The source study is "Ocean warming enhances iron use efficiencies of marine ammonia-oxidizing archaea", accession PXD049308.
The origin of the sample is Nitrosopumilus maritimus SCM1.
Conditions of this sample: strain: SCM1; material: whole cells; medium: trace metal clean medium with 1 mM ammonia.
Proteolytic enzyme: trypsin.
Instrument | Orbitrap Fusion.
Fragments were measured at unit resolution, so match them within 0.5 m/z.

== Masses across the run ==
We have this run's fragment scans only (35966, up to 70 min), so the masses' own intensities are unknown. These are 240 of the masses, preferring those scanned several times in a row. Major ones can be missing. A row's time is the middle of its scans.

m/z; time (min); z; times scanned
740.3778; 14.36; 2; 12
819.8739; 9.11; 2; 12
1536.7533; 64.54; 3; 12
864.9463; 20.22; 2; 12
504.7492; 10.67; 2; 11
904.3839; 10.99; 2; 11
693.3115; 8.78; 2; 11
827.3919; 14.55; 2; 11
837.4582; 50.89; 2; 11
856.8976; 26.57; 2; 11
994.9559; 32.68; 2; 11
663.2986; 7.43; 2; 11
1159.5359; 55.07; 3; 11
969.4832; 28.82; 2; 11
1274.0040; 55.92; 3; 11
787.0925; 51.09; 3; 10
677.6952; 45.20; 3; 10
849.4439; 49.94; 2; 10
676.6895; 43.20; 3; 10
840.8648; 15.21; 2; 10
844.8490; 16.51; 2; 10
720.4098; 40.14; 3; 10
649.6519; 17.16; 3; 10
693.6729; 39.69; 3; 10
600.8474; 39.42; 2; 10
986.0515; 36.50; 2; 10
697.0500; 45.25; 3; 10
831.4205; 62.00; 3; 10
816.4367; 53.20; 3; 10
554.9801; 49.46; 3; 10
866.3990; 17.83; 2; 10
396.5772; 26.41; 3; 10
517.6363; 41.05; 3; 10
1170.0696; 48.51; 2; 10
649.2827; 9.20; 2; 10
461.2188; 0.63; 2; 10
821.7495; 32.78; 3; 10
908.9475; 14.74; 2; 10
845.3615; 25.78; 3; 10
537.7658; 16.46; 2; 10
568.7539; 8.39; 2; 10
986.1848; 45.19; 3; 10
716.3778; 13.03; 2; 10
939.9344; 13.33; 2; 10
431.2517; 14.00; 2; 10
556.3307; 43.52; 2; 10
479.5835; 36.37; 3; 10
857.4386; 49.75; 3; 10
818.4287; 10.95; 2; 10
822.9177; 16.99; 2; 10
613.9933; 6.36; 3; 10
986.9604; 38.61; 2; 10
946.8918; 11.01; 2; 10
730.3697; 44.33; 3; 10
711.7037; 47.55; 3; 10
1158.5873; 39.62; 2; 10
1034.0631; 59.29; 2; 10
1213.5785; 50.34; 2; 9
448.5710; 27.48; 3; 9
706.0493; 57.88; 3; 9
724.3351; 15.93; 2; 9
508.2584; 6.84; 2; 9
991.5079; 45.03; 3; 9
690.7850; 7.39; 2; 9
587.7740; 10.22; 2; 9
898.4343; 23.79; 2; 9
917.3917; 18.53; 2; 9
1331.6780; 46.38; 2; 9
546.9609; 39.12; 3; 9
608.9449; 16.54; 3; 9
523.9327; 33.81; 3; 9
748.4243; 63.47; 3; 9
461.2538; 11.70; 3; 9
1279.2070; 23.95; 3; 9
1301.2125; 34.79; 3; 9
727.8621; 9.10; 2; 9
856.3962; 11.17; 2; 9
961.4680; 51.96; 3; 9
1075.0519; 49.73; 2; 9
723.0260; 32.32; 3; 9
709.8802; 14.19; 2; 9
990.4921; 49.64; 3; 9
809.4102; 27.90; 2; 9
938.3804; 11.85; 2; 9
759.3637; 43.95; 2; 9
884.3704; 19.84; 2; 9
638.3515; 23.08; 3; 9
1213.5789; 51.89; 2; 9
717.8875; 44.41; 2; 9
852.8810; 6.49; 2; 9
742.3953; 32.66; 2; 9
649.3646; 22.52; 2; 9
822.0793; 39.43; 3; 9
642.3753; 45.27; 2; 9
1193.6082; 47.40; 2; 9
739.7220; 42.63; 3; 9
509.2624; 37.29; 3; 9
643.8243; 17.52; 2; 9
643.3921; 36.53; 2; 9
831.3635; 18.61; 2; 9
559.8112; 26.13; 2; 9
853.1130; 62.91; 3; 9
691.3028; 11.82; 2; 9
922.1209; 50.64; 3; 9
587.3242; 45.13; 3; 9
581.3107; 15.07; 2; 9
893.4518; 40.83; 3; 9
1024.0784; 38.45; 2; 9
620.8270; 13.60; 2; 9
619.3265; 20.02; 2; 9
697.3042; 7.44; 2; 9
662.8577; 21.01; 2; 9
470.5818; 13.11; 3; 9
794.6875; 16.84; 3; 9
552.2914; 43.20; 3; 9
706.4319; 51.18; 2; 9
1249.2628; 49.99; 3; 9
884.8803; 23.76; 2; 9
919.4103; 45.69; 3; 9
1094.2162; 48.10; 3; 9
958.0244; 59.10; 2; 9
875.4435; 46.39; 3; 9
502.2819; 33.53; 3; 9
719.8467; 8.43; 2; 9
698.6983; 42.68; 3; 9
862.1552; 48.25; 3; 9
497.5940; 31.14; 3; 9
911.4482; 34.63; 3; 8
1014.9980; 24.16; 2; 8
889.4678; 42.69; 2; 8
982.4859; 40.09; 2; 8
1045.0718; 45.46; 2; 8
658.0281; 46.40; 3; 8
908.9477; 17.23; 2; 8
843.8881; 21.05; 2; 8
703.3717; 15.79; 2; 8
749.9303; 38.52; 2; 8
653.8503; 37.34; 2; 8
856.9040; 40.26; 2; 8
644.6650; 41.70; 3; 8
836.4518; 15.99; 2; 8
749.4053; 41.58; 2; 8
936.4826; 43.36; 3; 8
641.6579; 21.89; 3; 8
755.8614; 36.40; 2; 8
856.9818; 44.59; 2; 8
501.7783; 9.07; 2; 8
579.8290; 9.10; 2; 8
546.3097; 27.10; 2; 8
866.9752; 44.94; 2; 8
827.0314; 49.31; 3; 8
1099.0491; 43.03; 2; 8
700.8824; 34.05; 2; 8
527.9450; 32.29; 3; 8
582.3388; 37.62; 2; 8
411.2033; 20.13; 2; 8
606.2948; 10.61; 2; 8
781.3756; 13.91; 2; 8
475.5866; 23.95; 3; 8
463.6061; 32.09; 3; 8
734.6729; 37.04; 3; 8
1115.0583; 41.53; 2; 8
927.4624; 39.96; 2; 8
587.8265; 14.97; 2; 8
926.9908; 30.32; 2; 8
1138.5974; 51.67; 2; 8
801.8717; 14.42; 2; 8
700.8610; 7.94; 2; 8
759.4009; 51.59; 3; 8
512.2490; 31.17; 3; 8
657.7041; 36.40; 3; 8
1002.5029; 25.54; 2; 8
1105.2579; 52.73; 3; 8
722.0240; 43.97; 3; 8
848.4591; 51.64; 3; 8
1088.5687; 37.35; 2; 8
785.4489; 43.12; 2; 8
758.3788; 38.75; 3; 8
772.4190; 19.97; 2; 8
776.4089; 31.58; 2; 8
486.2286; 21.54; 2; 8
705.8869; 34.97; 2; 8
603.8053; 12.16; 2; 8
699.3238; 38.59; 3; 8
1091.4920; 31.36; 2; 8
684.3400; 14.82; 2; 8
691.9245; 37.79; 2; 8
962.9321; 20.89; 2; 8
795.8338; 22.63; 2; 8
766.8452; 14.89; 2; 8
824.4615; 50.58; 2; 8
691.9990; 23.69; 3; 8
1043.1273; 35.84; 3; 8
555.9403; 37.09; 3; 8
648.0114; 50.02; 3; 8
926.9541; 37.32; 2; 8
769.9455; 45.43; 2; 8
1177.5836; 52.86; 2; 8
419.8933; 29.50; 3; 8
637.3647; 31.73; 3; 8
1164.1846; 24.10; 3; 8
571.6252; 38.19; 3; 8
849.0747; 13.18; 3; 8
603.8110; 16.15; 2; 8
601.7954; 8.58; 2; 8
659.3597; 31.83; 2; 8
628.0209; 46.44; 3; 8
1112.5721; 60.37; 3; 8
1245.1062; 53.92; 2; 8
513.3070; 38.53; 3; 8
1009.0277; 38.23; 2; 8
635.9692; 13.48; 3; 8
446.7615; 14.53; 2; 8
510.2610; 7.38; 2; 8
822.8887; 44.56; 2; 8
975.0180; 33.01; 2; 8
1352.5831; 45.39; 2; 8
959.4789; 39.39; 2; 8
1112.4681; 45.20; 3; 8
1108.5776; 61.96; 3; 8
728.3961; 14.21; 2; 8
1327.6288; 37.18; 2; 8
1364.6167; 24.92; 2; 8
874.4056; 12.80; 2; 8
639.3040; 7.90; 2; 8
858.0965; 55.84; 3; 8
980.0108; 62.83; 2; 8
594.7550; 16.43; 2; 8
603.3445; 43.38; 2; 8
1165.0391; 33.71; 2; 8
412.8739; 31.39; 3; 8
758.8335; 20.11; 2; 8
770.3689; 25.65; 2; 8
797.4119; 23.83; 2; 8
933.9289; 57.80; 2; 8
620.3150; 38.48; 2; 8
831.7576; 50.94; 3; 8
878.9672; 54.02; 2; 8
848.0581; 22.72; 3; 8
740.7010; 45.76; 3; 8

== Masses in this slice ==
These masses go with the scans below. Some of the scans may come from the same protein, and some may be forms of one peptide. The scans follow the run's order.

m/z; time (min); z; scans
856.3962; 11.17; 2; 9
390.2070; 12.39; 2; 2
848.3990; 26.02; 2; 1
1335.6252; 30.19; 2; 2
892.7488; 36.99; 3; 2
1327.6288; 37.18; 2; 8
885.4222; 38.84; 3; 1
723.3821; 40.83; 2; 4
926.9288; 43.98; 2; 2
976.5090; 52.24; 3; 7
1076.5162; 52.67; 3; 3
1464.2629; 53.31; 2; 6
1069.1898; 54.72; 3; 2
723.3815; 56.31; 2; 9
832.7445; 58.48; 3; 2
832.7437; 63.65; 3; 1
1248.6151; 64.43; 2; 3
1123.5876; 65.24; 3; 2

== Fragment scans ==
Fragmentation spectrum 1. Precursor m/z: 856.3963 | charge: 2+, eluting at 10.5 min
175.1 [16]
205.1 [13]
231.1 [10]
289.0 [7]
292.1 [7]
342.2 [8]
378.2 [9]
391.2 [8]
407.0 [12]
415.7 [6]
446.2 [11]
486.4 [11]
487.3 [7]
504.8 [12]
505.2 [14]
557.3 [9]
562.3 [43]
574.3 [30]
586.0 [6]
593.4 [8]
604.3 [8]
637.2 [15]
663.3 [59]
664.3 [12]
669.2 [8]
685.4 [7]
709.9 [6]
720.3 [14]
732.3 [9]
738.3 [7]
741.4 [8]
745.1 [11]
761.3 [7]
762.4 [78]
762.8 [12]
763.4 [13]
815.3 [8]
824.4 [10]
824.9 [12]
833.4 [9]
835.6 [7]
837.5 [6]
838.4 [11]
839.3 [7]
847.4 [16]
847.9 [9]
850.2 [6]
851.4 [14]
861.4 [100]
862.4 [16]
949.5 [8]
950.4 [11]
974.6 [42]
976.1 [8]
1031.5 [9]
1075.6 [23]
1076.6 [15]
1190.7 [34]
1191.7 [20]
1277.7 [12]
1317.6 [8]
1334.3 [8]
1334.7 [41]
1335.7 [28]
Fragment assignments: 175.1: y1 +R; 391.2: y3 +TD; 505.2: y4 +N; 562.3: y5 +G; 663.3: y6 +T; 762.4: y7 +V; 861.4: y8 +V; 974.6: y9 +I; 1075.6: y10 +T; 1190.7: y11 +D; 1277.7: y12 +S; 1334.7: y13 +G; 741.4: y14^2+ +M[Oxidation]; 231.1: b2 +TE; 378.2: b3 +M[Oxidation]; 637.2: b6 +GSD; 738.3: b7 +T; 851.4: b8 +I; 950.4: b9 +V; 1317.6: y13-17; 732.3: y14-18^2+; 720.3: b7-18; 833.4: b8-18; 1031.5: b10-18; 847.4: p-18^2+; 664.3: y6 iso1; 862.4: y8 iso1; 1076.6: y10 iso1; 1191.7: y11 iso1; 1335.7: y13 iso1
Likeliest peptide: TEM[Oxidation]GSDTIVVTGNTDR (0.99)
Protein: PEFG-CTERM sorting domain-containing protein (Nmar_0344, A9A456)

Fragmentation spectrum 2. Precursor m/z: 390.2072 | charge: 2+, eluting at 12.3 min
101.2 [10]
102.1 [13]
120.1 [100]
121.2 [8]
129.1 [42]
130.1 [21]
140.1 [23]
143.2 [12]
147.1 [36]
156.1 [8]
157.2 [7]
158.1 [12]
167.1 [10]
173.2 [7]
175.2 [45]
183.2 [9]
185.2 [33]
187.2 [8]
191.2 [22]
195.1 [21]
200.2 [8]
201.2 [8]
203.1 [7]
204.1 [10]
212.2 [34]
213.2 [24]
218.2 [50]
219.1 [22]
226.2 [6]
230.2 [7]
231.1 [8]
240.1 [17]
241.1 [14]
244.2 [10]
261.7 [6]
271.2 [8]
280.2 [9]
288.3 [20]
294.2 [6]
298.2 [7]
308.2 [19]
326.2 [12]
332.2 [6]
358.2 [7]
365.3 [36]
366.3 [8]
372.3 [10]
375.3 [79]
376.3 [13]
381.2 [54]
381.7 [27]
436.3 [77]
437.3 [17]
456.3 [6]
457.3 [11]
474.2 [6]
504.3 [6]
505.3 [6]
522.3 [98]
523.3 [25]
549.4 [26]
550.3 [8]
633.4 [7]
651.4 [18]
Fragment assignments: 147.1: y1 +K; 204.1: y2 +G; 332.2: y3 +Q; 240.1: y4^2+ +F; 651.4: y6 +GD; 326.2: y6^2+; 129.1: y1-18; 187.2: y2-17; 101.2: a1; 158.1: a2; 381.2: p-18^2+; 120.1: imm. F
Likeliest peptide: KGDFQGK (0.75)
Protein: DUF35 domain-containing protein (Nmar_0840, A9A5M5), if the peptide is right

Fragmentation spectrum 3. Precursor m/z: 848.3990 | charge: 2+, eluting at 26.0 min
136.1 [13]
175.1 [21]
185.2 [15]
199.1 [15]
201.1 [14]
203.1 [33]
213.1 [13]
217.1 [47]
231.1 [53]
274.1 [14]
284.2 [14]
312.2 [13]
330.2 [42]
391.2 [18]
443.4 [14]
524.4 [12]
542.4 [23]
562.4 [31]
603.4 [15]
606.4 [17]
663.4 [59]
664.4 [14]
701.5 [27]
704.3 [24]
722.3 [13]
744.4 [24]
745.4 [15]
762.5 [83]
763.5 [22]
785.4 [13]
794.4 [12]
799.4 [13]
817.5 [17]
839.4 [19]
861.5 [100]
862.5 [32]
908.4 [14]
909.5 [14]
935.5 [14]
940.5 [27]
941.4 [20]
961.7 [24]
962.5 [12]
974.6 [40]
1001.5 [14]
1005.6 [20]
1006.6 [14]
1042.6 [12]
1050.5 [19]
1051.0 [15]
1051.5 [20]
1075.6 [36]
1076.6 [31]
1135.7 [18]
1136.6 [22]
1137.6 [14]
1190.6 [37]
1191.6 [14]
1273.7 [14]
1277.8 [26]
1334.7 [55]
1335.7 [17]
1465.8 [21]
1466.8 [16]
Against scan 1, the neutral mass is about 15.99 Da lighter. The peaks in common include that scan's y6, y7, y8, y9, y10, y11, y12 and y13. Moved by the same mass: scan 1's b7 to 722.3.
Fragment assignments: 175.1: y1 +R; 391.2: y3 +TD; 562.4: y5 +GN; 663.4: y6 +T; 762.5: y7 +V; 861.5: y8 +V; 974.6: y9 +I; 1075.6: y10 +T; 1190.6: y11 +D; 1277.8: y12 +S; 1334.7: y13 +G; 1465.8: y14 +M; 231.1: b2 +TE; 722.3: b7; 744.4: y7-18; 213.1: b2-18; 603.4: b6-18; 704.3: b7-18; 817.5: b8-18; 203.1: a2; 1005.6: a10; 839.4: p-18^2+; 664.4: y6 iso1; 745.4: y7-18 iso1; 763.5: y7 iso1; 862.5: y8 iso1; 1076.6: y10 iso1; 1335.7: y13 iso1; 1466.8: y14 iso1
Likeliest peptide: TEMGSDTIVVTGNTDR (0.99)
Protein: PEFG-CTERM sorting domain-containing protein (Nmar_0344, A9A456)

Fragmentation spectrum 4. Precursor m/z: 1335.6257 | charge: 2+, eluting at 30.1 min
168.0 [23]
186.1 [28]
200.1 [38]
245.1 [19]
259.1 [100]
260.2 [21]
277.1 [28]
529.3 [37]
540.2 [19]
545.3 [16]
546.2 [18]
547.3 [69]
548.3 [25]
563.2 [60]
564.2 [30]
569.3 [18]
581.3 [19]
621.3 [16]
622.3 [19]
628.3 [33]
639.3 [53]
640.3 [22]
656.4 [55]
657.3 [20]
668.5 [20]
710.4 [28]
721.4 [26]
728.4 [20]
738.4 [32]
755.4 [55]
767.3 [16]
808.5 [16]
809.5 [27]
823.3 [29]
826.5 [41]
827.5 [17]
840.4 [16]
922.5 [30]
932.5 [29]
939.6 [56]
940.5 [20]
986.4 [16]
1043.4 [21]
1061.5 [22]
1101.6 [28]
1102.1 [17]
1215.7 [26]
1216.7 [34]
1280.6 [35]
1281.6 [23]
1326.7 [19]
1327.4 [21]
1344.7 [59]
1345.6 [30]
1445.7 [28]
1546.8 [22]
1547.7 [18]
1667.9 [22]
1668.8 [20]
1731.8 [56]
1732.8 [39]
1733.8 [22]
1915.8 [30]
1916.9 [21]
Fragment assignments: 581.3: y5; 728.4: y6 +F; 932.5: y8 +GM[Oxidation]; 1061.5: y9 +E; 1344.7: y12 +PDA; 1445.7: y13 +T; 1546.8: y14 +T; 1731.8: y16 +GQ; 1915.8: y18 +AI; 656.4: b7; 755.4: b8 +V; 826.5: b9 +A; 939.6: b10 +I; 277.1: y2-17; 710.4: y6-18; 540.2: b6-17; 639.3: b7-17; 738.4: b8-17; 808.5: b9-18; 809.5: b9-17; 922.5: b10-17; 529.3: a6; 628.3: a7; 640.3: b7-17 iso1; 657.3: b7 iso1; 827.5: b9 iso1; 940.5: b10 iso1; 1345.6: y12 iso1; 1547.7: y14 iso1; 1732.8: y16 iso1; 1916.9: y18 iso1
Likeliest peptide: SPSGNNVVAIGQTTPDAEGM[Oxidation]FGTEFK (0.90)
Protein: PEFG-CTERM sorting domain-containing protein (Nmar_0344, A9A456)

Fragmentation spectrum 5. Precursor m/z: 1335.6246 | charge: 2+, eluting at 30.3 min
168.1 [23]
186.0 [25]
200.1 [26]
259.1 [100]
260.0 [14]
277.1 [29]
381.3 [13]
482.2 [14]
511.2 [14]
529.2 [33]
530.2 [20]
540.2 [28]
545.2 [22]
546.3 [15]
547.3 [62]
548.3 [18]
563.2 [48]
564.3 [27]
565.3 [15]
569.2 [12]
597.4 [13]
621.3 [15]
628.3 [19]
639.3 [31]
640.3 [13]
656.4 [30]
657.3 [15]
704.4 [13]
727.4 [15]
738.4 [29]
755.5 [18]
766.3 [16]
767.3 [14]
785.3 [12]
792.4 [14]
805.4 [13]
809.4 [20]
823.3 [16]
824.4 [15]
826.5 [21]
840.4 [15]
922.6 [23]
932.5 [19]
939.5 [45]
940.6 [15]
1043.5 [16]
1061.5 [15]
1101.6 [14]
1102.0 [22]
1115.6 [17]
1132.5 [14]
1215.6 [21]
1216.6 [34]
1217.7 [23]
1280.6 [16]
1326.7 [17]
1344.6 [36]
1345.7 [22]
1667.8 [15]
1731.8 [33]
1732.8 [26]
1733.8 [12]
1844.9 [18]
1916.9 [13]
The same precursor as scan 4 and at about the same time. Shared peaks include that scan's b7, b8, b9, b10, y8, y9, y12 and y16.
Fragment assignments: 932.5: y8; 1061.5: y9 +E; 1132.5: y10 +A; 1344.6: y12 +PD; 1731.8: y16; 1844.9: y17 +I; 656.4: b7; 755.5: b8 +V; 826.5: b9 +A; 939.5: b10 +I; 563.2: y5-18; 1043.5: y9-18; 1115.6: y10-17; 540.2: b6-17; 639.3: b7-17; 738.4: b8-17; 809.4: b9-17; 922.6: b10-17; 628.3: a7; 727.4: a8; 640.3: b7-17 iso1; 657.3: b7 iso1; 940.6: b10 iso1; 1345.7: y12 iso1; 1732.8: y16 iso1
Likeliest peptide: SPSGNNVVAIGQTTPDAEGM[Oxidation]FGTEFK (0.90)
Protein: PEFG-CTERM sorting domain-containing protein (Nmar_0344, A9A456)

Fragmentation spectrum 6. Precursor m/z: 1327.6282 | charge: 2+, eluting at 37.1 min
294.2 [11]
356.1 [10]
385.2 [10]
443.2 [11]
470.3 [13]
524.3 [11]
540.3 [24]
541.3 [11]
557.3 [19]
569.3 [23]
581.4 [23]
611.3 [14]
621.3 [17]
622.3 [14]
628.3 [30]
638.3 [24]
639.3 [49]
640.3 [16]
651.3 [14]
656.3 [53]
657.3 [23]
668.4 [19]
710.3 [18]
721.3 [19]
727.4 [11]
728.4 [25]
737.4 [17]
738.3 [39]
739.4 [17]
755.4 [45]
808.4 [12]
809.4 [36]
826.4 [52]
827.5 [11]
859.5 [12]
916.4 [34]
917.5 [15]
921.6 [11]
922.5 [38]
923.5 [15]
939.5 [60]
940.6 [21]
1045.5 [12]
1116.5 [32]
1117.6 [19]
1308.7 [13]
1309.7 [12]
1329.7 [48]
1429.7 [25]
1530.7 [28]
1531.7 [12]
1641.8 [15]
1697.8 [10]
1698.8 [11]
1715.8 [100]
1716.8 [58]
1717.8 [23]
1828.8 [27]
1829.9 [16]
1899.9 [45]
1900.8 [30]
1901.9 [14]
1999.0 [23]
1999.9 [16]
Against scan 5, the neutral mass is about 15.99 Da lighter. Shared peaks include scan 5's b7, b8, b9 and b10. Shifted by that mass: that scan's y8 to 916.4, y9 to 1045.5, y10 to 1116.5, y16 to 1715.8, y17 to 1828.8.
Fragment assignments: 294.2: y2 +FK; 524.3: y4 +TE; 581.4: y5 +G; 728.4: y6 +F; 859.5: y7 +M; 916.4: y8 +G; 1045.5: y9 +E; 1116.5: y10 +A; 1429.7: y13 +TPD; 1530.7: y14 +T; 1715.8: y16 +GQ; 1828.8: y17 +I; 1899.9: y18 +A; 1999.0: y19 +V; 443.2: b5; 557.3: b6 +N; 656.3: b7 +V; 755.4: b8 +V; 826.4: b9 +A; 939.5: b10 +I; 710.3: y6-18; 1641.8: y15-17; 1697.8: y16-18; 540.3: b6-17; 638.3: b7-18; 639.3: b7-17; 737.4: b8-18; 738.3: b8-17; 808.4: b9-18; 809.4: b9-17; 921.6: b10-18; 922.5: b10-17; 1308.7: b14-18; 628.3: a7; 727.4: a8; 541.3: b6-17 iso1; 640.3: b7-17 iso1; 657.3: b7 iso1; 739.4: b8-17 iso1; 827.5: b9 iso1; 917.5: y8 iso1; 923.5: b10-17 iso1; 940.6: b10 iso1; 1117.6: y10 iso1; 1531.7: y14 iso1; 1716.8: y16 iso1; 1829.9: y17 iso1; 1900.8: y18 iso1; 1999.9: y19 iso1
Likeliest peptide: SPSGNNVVAIGQTTPDAEGMFGTEFK (0.99)
Protein: PEFG-CTERM sorting domain-containing protein (Nmar_0344, A9A456)

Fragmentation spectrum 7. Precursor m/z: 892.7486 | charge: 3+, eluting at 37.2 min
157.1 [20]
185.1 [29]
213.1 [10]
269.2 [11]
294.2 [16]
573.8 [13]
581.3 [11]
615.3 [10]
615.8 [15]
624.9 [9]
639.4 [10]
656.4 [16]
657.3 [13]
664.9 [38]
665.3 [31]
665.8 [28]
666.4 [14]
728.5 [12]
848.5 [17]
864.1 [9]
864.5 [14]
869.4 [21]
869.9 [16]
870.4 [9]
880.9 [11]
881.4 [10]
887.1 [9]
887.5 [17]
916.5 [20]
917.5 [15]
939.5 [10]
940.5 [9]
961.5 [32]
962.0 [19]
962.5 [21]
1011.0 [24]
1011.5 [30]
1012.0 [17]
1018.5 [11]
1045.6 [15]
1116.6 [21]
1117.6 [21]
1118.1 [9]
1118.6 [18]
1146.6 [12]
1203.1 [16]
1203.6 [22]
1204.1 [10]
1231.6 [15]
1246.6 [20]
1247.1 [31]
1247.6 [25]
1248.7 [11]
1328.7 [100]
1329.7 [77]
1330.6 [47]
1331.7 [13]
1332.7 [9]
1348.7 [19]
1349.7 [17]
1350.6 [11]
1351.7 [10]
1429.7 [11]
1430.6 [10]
Fragment assignments: -
Likeliest peptide: unknown

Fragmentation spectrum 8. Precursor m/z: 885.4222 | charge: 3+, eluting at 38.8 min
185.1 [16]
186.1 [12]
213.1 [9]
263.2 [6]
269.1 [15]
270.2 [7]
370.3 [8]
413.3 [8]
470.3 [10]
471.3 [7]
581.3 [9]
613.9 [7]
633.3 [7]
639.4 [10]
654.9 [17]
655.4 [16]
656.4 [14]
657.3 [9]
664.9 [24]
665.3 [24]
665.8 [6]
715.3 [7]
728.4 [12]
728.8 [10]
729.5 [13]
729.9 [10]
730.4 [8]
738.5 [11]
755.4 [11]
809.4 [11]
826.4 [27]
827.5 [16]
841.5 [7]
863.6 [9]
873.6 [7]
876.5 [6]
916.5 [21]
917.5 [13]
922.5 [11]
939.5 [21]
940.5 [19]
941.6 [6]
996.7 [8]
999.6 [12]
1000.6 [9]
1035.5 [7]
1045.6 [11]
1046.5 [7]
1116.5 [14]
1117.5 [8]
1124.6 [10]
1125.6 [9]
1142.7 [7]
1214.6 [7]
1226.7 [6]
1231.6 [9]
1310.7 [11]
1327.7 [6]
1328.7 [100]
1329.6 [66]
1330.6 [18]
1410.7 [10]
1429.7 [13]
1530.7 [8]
The same neutral mass as scan 6, at another charge, but 2 min later. The peaks in common include that scan's b10, y5, y6, y8, y9, y10, y13 and y14.
Fragment assignments: 581.3: y5; 728.4: y6 +F; 916.5: y8 +GM; 1045.6: y9 +E; 1116.5: y10 +A; 1231.6: y11 +D; 1328.7: y12 +P; 664.9: y12^2+; 1429.7: y13 +T; 715.3: y13^2+; 1530.7: y14 +T; 185.1: b2 +SP; 755.4: b8; 826.4: b9 +A; 939.5: b10 +I; 470.3: b10^2+; 996.7: b11 +G; 1124.6: b12 +Q; 841.5: y7-18; 1214.6: y11-17; 1310.7: y12-18; 1226.7: y24-18^2+; 639.4: b7-17; 738.5: b8-17; 809.4: b9-17; 922.5: b10-17; 654.9: b14-18^2+; 827.5: b9 iso1; 917.5: y8 iso1; 1046.5: y9 iso1; 1117.5: y10 iso1; 1125.6: b12 iso1; 1329.6: y12 iso1
Likeliest peptide: SPSGNNVVAIGQTTPDAEGMFGTEFK (0.99)
Protein: PEFG-CTERM sorting domain-containing protein (Nmar_0344, A9A456)

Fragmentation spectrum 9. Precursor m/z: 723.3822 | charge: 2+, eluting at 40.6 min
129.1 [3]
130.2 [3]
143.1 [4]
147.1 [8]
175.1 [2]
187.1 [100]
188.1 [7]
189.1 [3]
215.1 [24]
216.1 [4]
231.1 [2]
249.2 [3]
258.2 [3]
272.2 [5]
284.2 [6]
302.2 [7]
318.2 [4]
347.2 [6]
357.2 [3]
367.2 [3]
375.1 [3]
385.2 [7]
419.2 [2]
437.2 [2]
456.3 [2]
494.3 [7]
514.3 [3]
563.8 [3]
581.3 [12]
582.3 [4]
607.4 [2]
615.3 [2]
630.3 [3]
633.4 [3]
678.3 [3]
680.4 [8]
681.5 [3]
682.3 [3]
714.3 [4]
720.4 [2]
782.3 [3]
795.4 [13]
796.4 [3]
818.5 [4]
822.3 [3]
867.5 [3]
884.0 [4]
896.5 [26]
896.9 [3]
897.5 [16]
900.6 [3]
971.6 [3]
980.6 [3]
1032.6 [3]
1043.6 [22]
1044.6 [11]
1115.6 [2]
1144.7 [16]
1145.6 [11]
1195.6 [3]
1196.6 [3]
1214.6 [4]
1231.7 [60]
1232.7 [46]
Fragment assignments: 147.1: y1 +K; 347.2: y3 +TV; 494.3: y4 +F; 581.3: y5 +S; 680.4: y6 +V; 795.4: y7 +D; 896.5: y8 +T; 1043.6: y9 +F; 1144.7: y10 +T; 1231.7: y11 +S; 215.1: b2 +TI; 302.2: b3 +S; 129.1: y1-18; 1214.6: y11-17; 284.2: b3-18; 385.2: b4-18; 633.4: b6-18; 187.1: a2; 582.3: y5 iso1; 681.5: y6 iso1; 796.4: y7 iso1; 1044.6: y9 iso1; 1145.6: y10 iso1; 1232.7: y11 iso1
Likeliest peptide: TISTFTDVSFTVK (0.99)
Protein: PEFG-CTERM sorting domain-containing protein (Nmar_0344, A9A456)

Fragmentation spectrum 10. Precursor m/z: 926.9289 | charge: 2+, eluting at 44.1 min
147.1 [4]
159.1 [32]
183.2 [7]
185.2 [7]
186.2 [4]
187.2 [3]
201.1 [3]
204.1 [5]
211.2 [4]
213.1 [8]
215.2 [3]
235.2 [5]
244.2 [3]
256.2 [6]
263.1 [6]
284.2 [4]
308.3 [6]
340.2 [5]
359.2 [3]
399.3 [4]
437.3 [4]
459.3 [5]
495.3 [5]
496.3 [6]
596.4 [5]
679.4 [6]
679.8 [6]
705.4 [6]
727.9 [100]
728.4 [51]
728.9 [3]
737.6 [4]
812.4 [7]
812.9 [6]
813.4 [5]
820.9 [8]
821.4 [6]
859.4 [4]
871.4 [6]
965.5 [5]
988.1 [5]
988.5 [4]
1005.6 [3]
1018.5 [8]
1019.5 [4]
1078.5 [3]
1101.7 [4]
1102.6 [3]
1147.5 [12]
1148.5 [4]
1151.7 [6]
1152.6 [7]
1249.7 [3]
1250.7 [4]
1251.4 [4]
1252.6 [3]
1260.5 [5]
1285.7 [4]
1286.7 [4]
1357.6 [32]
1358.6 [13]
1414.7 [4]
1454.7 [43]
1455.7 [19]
Fragment assignments: 147.1: y1 +K; 204.1: y2 +G; 495.3: y4 +C[Carbamidomethyl]M; 596.4: y5 +T; 871.4: y7 +C[Carbamidomethyl]D; 1018.5: y8 +F; 1147.5: y9 +E; 1260.5: y10 +I; 1357.6: y11 +P; 679.4: y11^2+; 1454.7: y12 +P; 727.9: y12^2+; 820.9: y13^2+ +W; 213.1: b2 +IV; 399.3: b3 +W; 496.3: b4 +P; 185.2: a2; 159.1: imm. W; 1019.5: y8 iso1; 1148.5: y9 iso1; 1455.7: y12 iso1
Likeliest peptide: IVWPPIEFC[Carbamidomethyl]DTC[Carbamidomethyl]MGK (0.99)
Protein: DUF35 domain-containing protein (Nmar_0840, A9A5M5)

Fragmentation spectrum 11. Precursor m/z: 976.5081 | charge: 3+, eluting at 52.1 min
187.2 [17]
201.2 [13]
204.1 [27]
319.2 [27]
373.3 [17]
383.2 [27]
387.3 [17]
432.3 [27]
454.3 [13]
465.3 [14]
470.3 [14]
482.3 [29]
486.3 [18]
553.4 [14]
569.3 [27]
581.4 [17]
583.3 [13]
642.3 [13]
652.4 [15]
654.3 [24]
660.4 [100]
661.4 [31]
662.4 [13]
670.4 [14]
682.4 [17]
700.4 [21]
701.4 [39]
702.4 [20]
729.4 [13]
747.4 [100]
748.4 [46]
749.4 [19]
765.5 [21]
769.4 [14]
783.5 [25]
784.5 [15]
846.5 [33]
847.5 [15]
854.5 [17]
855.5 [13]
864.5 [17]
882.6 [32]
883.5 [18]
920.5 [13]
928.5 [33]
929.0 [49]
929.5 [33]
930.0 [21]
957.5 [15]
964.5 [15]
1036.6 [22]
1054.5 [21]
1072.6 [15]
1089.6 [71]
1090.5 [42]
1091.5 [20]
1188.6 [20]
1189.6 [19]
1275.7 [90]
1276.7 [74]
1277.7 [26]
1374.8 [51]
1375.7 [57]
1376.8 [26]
Fragment assignments: 204.1: y2 +GK; 319.2: y3 +D; 432.3: y4 +L; 660.4: y6 +PM; 747.4: y7 +S; 846.5: y8 +V; 1089.6: y10 +DQ; 1188.6: y11 +V; 1275.7: y12 +S; 1374.8: y13 +V; 928.5: y18^2+; 964.5: y19^2+ +A; 187.2: b2 +VS; 373.3: b4 +AD; 486.3: b5 +I; 700.4: b7 +TL; 1072.6: b11; 642.3: y6-18; 729.4: y7-18; 957.5: y9-17; 569.3: b6-18; 682.4: b7-18; 783.5: b8-18; 882.6: b9-18; 1054.5: b11-18; 661.4: y6 iso1; 748.4: y7 iso1; 784.5: b8-18 iso1; 847.5: y8 iso1; 883.5: b9-18 iso1; 1090.5: y10 iso1; 1276.7: y12 iso1
Likeliest peptide: VSADITLTVTAPNGNVVSVDQVSPMLDGK (0.99)
Protein: PEFG-CTERM sorting domain-containing protein (Nmar_0344, A9A456)

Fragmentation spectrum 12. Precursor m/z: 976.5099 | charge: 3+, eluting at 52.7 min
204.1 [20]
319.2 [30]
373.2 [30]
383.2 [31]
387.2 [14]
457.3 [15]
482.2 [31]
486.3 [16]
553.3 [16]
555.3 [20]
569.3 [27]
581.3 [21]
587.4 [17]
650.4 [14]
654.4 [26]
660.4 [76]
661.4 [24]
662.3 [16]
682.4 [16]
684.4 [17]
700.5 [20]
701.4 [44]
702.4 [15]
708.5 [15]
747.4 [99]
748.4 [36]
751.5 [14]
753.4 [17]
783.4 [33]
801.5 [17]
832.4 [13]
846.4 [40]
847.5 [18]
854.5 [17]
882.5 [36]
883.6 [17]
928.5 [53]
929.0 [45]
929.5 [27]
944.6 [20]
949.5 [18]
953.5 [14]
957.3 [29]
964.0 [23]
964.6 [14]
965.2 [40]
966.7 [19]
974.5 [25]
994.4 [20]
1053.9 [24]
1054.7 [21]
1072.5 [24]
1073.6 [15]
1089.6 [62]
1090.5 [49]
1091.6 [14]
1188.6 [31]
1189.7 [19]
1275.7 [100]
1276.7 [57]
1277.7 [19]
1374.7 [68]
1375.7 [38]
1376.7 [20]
The same precursor as scan 11. Recurring here: that scan's y7, y8, y10, y11, y12, y13, y18^2+ and y19^2+.
Fragment assignments: 204.1: y2 +GK; 319.2: y3 +D; 660.4: y6 +PML; 747.4: y7 +S; 846.4: y8 +V; 974.5: y9 +Q; 1089.6: y10 +D; 1188.6: y11 +V; 1275.7: y12 +S; 1374.7: y13 +V; 928.5: y18^2+; 964.0: y19^2+ +A; 373.2: b4; 486.3: b5 +I; 587.4: b6 +T; 700.5: b7 +L; 801.5: b8 +T; 569.3: b6-18; 682.4: b7-18; 783.4: b8-18; 882.5: b9-18; 1072.5: y10-17 or b11; 661.4: y6 iso1; 748.4: y7 iso1; 847.5: y8 iso1; 883.6: b9-18 iso1; 1090.5: y10 iso1; 1189.7: y11 iso1; 1276.7: y12 iso1; 1375.7: y13 iso1
Likeliest peptide: VSADITLTVTAPNGNVVSVDQVSPMLDGK (0.99)
Protein: PEFG-CTERM sorting domain-containing protein (Nmar_0344, A9A456)

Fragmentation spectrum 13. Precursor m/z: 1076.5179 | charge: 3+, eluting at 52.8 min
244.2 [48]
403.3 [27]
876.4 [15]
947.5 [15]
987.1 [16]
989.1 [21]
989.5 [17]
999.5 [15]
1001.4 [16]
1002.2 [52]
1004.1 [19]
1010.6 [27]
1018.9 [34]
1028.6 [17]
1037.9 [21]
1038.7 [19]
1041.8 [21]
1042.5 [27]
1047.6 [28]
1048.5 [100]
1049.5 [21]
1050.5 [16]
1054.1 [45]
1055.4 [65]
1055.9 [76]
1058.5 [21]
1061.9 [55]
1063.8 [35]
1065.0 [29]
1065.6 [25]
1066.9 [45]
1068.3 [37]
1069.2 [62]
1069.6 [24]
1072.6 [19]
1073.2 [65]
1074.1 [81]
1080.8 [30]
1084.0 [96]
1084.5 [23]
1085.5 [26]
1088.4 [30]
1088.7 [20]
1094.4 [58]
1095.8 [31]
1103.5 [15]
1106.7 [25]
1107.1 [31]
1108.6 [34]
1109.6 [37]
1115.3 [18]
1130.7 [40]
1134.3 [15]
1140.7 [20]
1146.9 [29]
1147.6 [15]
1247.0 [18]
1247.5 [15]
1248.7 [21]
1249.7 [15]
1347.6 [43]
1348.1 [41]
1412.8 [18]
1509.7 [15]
Fragment assignments: 244.2: y2 +PK; 876.4: y7; 1048.5: y9 +TA; 1147.6: y10 +V; 1248.7: y11 +T; 1084.5: y18^2+; 1247.0: y22^2+; 403.3: b4-18; 1042.5: b11-18; 947.5: y8 or b10; 1347.6: b13 or y24^2+; 1049.5: y9 iso1; 1249.7: y11 iso1
Likeliest peptide: FTATITTGGPLWTQDGFYTVTAQQFNDPK + a sodium ion in place of a proton (+21.982 Da) (site open) (0.40)
Protein: PEFG-CTERM sorting domain-containing protein (Nmar_0344, A9A456), if the peptide is right

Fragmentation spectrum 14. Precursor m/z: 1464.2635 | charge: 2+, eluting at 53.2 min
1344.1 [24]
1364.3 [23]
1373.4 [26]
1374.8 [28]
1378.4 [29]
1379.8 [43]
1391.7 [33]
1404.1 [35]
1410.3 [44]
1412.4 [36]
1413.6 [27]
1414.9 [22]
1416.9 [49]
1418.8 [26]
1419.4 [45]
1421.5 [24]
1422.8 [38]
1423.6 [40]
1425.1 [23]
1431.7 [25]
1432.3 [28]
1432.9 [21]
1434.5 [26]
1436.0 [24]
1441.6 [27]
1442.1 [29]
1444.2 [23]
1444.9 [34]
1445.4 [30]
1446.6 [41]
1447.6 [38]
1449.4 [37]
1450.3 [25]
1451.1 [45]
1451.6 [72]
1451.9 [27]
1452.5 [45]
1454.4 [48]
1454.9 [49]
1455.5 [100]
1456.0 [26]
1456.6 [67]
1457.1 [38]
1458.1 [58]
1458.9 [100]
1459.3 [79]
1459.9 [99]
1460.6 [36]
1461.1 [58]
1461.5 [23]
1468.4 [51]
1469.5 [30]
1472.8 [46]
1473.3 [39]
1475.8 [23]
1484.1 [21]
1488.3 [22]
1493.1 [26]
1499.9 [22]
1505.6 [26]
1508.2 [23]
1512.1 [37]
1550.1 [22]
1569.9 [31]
Fragment assignments: 1454.4: b15; 1454.9: p-18^2+
Likeliest peptide: VSADITLTVTAPNGNVVSVDQVSPMLDGK (0.60)
Protein: PEFG-CTERM sorting domain-containing protein (Nmar_0344, A9A456), if the peptide is right

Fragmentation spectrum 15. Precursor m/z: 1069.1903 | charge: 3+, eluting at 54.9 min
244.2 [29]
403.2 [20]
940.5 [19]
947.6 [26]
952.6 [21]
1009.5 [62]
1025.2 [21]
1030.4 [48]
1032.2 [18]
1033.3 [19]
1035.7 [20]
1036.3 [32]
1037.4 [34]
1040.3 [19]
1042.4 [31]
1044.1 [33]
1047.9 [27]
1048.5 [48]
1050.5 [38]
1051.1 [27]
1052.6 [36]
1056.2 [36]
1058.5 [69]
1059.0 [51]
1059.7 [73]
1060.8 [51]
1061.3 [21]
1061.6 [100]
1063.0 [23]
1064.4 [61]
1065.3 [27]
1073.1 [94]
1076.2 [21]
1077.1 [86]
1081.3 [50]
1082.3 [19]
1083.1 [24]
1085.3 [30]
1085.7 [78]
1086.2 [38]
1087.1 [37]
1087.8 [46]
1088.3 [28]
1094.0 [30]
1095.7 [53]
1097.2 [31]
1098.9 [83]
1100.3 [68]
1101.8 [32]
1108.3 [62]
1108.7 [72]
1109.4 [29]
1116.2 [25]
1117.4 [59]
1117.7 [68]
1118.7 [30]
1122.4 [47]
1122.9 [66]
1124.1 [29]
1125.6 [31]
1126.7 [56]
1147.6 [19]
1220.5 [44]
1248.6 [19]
Fragment assignments: 244.2: y2 +PK; 1048.5: y9; 1147.6: y10 +V; 1248.6: y11 +T; 403.2: b4-18; 947.6: b10 or y8
Likeliest peptide: FTATITTGGPLWTQDGFYTVTAQQFNDPK (0.60)
Protein: PEFG-CTERM sorting domain-containing protein (Nmar_0344, A9A456), if the peptide is right

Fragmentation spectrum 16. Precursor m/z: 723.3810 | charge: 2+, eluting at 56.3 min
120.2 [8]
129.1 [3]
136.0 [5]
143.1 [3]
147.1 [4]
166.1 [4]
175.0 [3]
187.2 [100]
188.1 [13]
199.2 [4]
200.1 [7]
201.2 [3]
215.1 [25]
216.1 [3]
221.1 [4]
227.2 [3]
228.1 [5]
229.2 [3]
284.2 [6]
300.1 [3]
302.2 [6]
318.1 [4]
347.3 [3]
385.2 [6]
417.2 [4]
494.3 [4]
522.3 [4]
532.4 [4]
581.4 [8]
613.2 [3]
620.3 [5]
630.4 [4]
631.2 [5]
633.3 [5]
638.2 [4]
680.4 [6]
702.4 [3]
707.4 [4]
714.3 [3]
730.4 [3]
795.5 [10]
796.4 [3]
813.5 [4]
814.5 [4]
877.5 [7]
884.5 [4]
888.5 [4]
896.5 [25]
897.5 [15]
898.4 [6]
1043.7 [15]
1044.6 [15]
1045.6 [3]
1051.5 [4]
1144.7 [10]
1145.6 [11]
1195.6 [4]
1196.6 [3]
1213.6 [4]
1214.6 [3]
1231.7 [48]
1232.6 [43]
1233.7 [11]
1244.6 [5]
The same precursor as scan 9, but 16 min later. Shared peaks include scan 9's y4, y5, y6, y7, y8, y9, y10 and y11.
Fragment assignments: 147.1: y1 +K; 347.3: y3 +TV; 494.3: y4 +F; 581.4: y5 +S; 680.4: y6 +V; 795.5: y7 +D; 896.5: y8 +T; 1043.7: y9 +F; 1144.7: y10 +T; 1231.7: y11 +S; 215.1: b2 +TI; 302.2: b3 +S; 129.1: y1-18; 1213.6: y11-18; 284.2: b3-18; 385.2: b4-18; 532.4: b5-18; 633.3: b6-18; 187.2: a2; 120.2: imm. F; 796.4: y7 iso1; 897.5: y8 iso1; 1232.6: y11 iso1
Likeliest peptide: TISTFTDVSFTVK (0.99)
Protein: PEFG-CTERM sorting domain-containing protein (Nmar_0344, A9A456)

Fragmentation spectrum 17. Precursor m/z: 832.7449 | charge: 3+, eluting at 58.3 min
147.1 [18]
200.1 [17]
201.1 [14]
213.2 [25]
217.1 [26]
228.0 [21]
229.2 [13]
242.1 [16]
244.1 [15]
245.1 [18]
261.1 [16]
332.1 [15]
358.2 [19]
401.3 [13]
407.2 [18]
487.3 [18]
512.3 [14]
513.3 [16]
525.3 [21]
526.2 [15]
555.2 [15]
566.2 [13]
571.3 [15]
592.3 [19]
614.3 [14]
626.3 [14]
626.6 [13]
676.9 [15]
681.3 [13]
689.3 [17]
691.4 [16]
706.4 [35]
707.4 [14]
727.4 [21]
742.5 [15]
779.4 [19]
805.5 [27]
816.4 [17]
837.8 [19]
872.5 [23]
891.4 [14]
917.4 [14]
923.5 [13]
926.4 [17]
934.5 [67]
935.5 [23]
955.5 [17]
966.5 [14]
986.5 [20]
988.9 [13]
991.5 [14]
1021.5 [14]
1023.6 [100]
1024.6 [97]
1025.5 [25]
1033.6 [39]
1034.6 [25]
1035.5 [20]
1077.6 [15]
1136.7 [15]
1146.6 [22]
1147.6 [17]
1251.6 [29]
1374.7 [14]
Fragment assignments: 147.1: y1 +K; 592.3: y6; 706.4: y7 +N; 805.5: y8 +V; 934.5: y9 +E; 1033.6: y10 +V; 1146.6: y11 +L; 1374.7: y13 +EV; 200.1: b2 +AQ; 614.3: b7; 727.4: b8 +L; 991.5: b10 +YT; 1251.6: b12 +ME; 626.3: b12^2+; 917.4: y9-17; 525.3: b6-18; 872.5: b9-18; 707.4: y7 iso1; 935.5: y9 iso1; 1034.6: y10 iso1; 1147.6: y11 iso1
Likeliest peptide: AQQGSAALYTMEVLVEVNGGMAEK (0.99)
Protein: PEFG-CTERM sorting domain-containing protein (Nmar_0344, A9A456)

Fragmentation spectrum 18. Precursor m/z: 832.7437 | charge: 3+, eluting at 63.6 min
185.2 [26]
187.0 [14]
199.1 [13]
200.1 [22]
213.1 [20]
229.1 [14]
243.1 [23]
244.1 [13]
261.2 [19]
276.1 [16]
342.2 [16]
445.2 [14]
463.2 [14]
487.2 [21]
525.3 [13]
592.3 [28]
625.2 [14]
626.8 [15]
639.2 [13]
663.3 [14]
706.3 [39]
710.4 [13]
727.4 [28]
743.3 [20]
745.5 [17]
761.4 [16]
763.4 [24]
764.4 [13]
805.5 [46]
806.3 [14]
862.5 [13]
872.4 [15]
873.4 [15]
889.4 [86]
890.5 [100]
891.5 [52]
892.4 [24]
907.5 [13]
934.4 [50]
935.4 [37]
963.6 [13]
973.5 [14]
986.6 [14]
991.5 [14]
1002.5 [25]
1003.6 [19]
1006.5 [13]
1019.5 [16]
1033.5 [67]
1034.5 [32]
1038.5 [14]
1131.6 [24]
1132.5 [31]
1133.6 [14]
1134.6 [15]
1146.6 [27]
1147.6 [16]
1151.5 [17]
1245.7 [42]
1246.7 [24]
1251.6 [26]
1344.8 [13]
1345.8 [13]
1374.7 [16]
The same precursor as scan 17, but 5 min later. The peaks in common include scan 17's b12, y6, y7, y8, y9, y10, y11 and y13.
Fragment assignments: 276.1: y2 +EK; 592.3: y6; 706.3: y7 +N; 805.5: y8 +V; 934.4: y9 +E; 1033.5: y10 +V; 1146.6: y11 +L; 1245.7: y12 +V; 1374.7: y13 +E; 200.1: b2 +AQ; 727.4: b8; 890.5: b9 +Y; 991.5: b10 +T; 1251.6: b12 +ME; 525.3: b6-18; 710.4: b8-17; 872.4: b9-18; 862.5: a9; 806.3: y8 iso1; 891.5: b9 iso1; 935.4: y9 iso1; 1034.5: y10 iso1; 1147.6: y11 iso1; 1246.7: y12 iso1
Likeliest peptide: AQQGSAALYTMEVLVEVNGGMAEK (0.99)
Protein: PEFG-CTERM sorting domain-containing protein (Nmar_0344, A9A456)

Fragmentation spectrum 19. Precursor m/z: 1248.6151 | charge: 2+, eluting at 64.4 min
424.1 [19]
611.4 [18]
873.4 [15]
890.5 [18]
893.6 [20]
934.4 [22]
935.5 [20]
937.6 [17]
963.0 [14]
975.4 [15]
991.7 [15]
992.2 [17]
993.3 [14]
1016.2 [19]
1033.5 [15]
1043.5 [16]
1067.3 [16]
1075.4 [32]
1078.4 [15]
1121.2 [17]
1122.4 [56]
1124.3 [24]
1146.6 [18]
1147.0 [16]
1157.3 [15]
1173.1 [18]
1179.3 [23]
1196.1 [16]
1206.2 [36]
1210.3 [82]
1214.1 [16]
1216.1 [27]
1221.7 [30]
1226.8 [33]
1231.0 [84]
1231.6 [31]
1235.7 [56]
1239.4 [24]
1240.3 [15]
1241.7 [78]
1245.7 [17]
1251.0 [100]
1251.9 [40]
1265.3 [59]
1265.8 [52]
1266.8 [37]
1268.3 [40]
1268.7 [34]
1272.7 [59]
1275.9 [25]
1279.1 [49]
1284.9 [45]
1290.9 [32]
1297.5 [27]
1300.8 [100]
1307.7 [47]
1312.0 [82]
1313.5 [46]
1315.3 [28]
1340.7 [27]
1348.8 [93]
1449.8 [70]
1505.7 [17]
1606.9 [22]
Same neutral mass as scan 17, in a different charge state, but 6 min later. The peaks in common include scan 17's b10, y9, y10 and y11.
Fragment assignments: 934.4: y9; 1033.5: y10 +V; 1146.6: y11 +L; 1245.7: y12 +V; 1505.7: y14 +ME; 1606.9: y15 +T; 890.5: b9; 991.7: b10 +T; 1122.4: b11 +M; 873.4: b9-17
Likeliest peptide: AQQGSAALYTMEVLVEVNGGMAEK (0.90)
Protein: PEFG-CTERM sorting domain-containing protein (Nmar_0344, A9A456)

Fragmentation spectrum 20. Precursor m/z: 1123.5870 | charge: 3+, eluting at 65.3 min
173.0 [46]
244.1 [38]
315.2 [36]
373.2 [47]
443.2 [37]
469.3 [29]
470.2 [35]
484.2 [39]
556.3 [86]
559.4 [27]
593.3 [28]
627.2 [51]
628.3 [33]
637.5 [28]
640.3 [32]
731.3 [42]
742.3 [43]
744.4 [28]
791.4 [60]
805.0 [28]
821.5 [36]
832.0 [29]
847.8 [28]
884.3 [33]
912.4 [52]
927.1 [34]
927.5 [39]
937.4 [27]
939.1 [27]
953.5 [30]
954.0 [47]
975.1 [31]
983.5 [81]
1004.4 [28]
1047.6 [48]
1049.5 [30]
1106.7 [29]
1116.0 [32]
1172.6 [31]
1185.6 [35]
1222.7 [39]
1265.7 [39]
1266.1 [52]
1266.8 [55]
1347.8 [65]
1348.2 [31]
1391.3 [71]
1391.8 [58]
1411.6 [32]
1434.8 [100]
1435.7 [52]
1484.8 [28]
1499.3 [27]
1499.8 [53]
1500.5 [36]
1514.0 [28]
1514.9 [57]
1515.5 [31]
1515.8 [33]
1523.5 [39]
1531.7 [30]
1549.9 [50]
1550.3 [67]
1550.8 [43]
Fragment assignments: 1004.4: y10; 559.4: y11^2+ +I; 1514.0: y15; 821.5: y16^2+ +K; 1222.7: y23^2+; 1266.1: y24^2+ +S; 173.0: b2 +TA; 373.2: b4 +VT; 744.4: y7-17; 244.1: a3
Likeliest peptide: TAVTESSYSSDIFEPIKPVVTIDAGIEISTAK (0.90)
Protein: PEFG-CTERM sorting domain-containing protein (Nmar_0344, A9A456)

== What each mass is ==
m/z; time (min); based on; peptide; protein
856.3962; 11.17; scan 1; TEM[Oxidation]GSDTIVVTGNTDR; PEFG-CTERM sorting domain-containing protein (A9A456)
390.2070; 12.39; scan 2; KGDFQGK (uncertain); DUF35 domain-containing protein (A9A5M5), if the peptide is right
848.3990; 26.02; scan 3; TEMGSDTIVVTGNTDR; PEFG-CTERM sorting domain-containing protein (A9A456)
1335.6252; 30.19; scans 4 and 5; SPSGNNVVAIGQTTPDAEGM[Oxidation]FGTEFK; PEFG-CTERM sorting domain-containing protein (A9A456)
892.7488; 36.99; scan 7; unlabelled; -
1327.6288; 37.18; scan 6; SPSGNNVVAIGQTTPDAEGMFGTEFK; PEFG-CTERM sorting domain-containing protein (A9A456)
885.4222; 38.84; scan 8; SPSGNNVVAIGQTTPDAEGMFGTEFK; PEFG-CTERM sorting domain-containing protein (A9A456)
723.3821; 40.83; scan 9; TISTFTDVSFTVK; PEFG-CTERM sorting domain-containing protein (A9A456)
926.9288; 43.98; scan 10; IVWPPIEFC[Carbamidomethyl]DTC[Carbamidomethyl]MGK; DUF35 domain-containing protein (A9A5M5)
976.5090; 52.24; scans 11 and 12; VSADITLTVTAPNGNVVSVDQVSPMLDGK; PEFG-CTERM sorting domain-containing protein (A9A456)
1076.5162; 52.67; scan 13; FTATITTGGPLWTQDGFYTVTAQQFNDPK plus a sodium ion in place of a proton (+21.982 Da), site not determined (only a guess); PEFG-CTERM sorting domain-containing protein (A9A456), if the peptide is right
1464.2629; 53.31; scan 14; VSADITLTVTAPNGNVVSVDQVSPMLDGK (uncertain); PEFG-CTERM sorting domain-containing protein (A9A456), if the peptide is right
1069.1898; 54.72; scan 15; FTATITTGGPLWTQDGFYTVTAQQFNDPK (uncertain); PEFG-CTERM sorting domain-containing protein (A9A456), if the peptide is right
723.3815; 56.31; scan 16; TISTFTDVSFTVK; PEFG-CTERM sorting domain-containing protein (A9A456)
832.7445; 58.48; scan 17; AQQGSAALYTMEVLVEVNGGMAEK; PEFG-CTERM sorting domain-containing protein (A9A456)
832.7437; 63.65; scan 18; AQQGSAALYTMEVLVEVNGGMAEK; PEFG-CTERM sorting domain-containing protein (A9A456)
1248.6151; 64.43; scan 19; AQQGSAALYTMEVLVEVNGGMAEK; PEFG-CTERM sorting domain-containing protein (A9A456)
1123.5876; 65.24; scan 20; TAVTESSYSSDIFEPIKPVVTIDAGIEISTAK; PEFG-CTERM sorting domain-containing protein (A9A456)

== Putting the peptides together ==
- Scans 1, 3, 4, 5, 6, 8, 9, 11, 12, 16, 17, 18, 19 and 20: 6 peptides of PEFG-CTERM sorting domain-containing protein (Nmar_0344, A9A456). These scans cover residues 55-93 and 108-208 of its 285 residues. Scans 13, 14 and 15 may belong here too.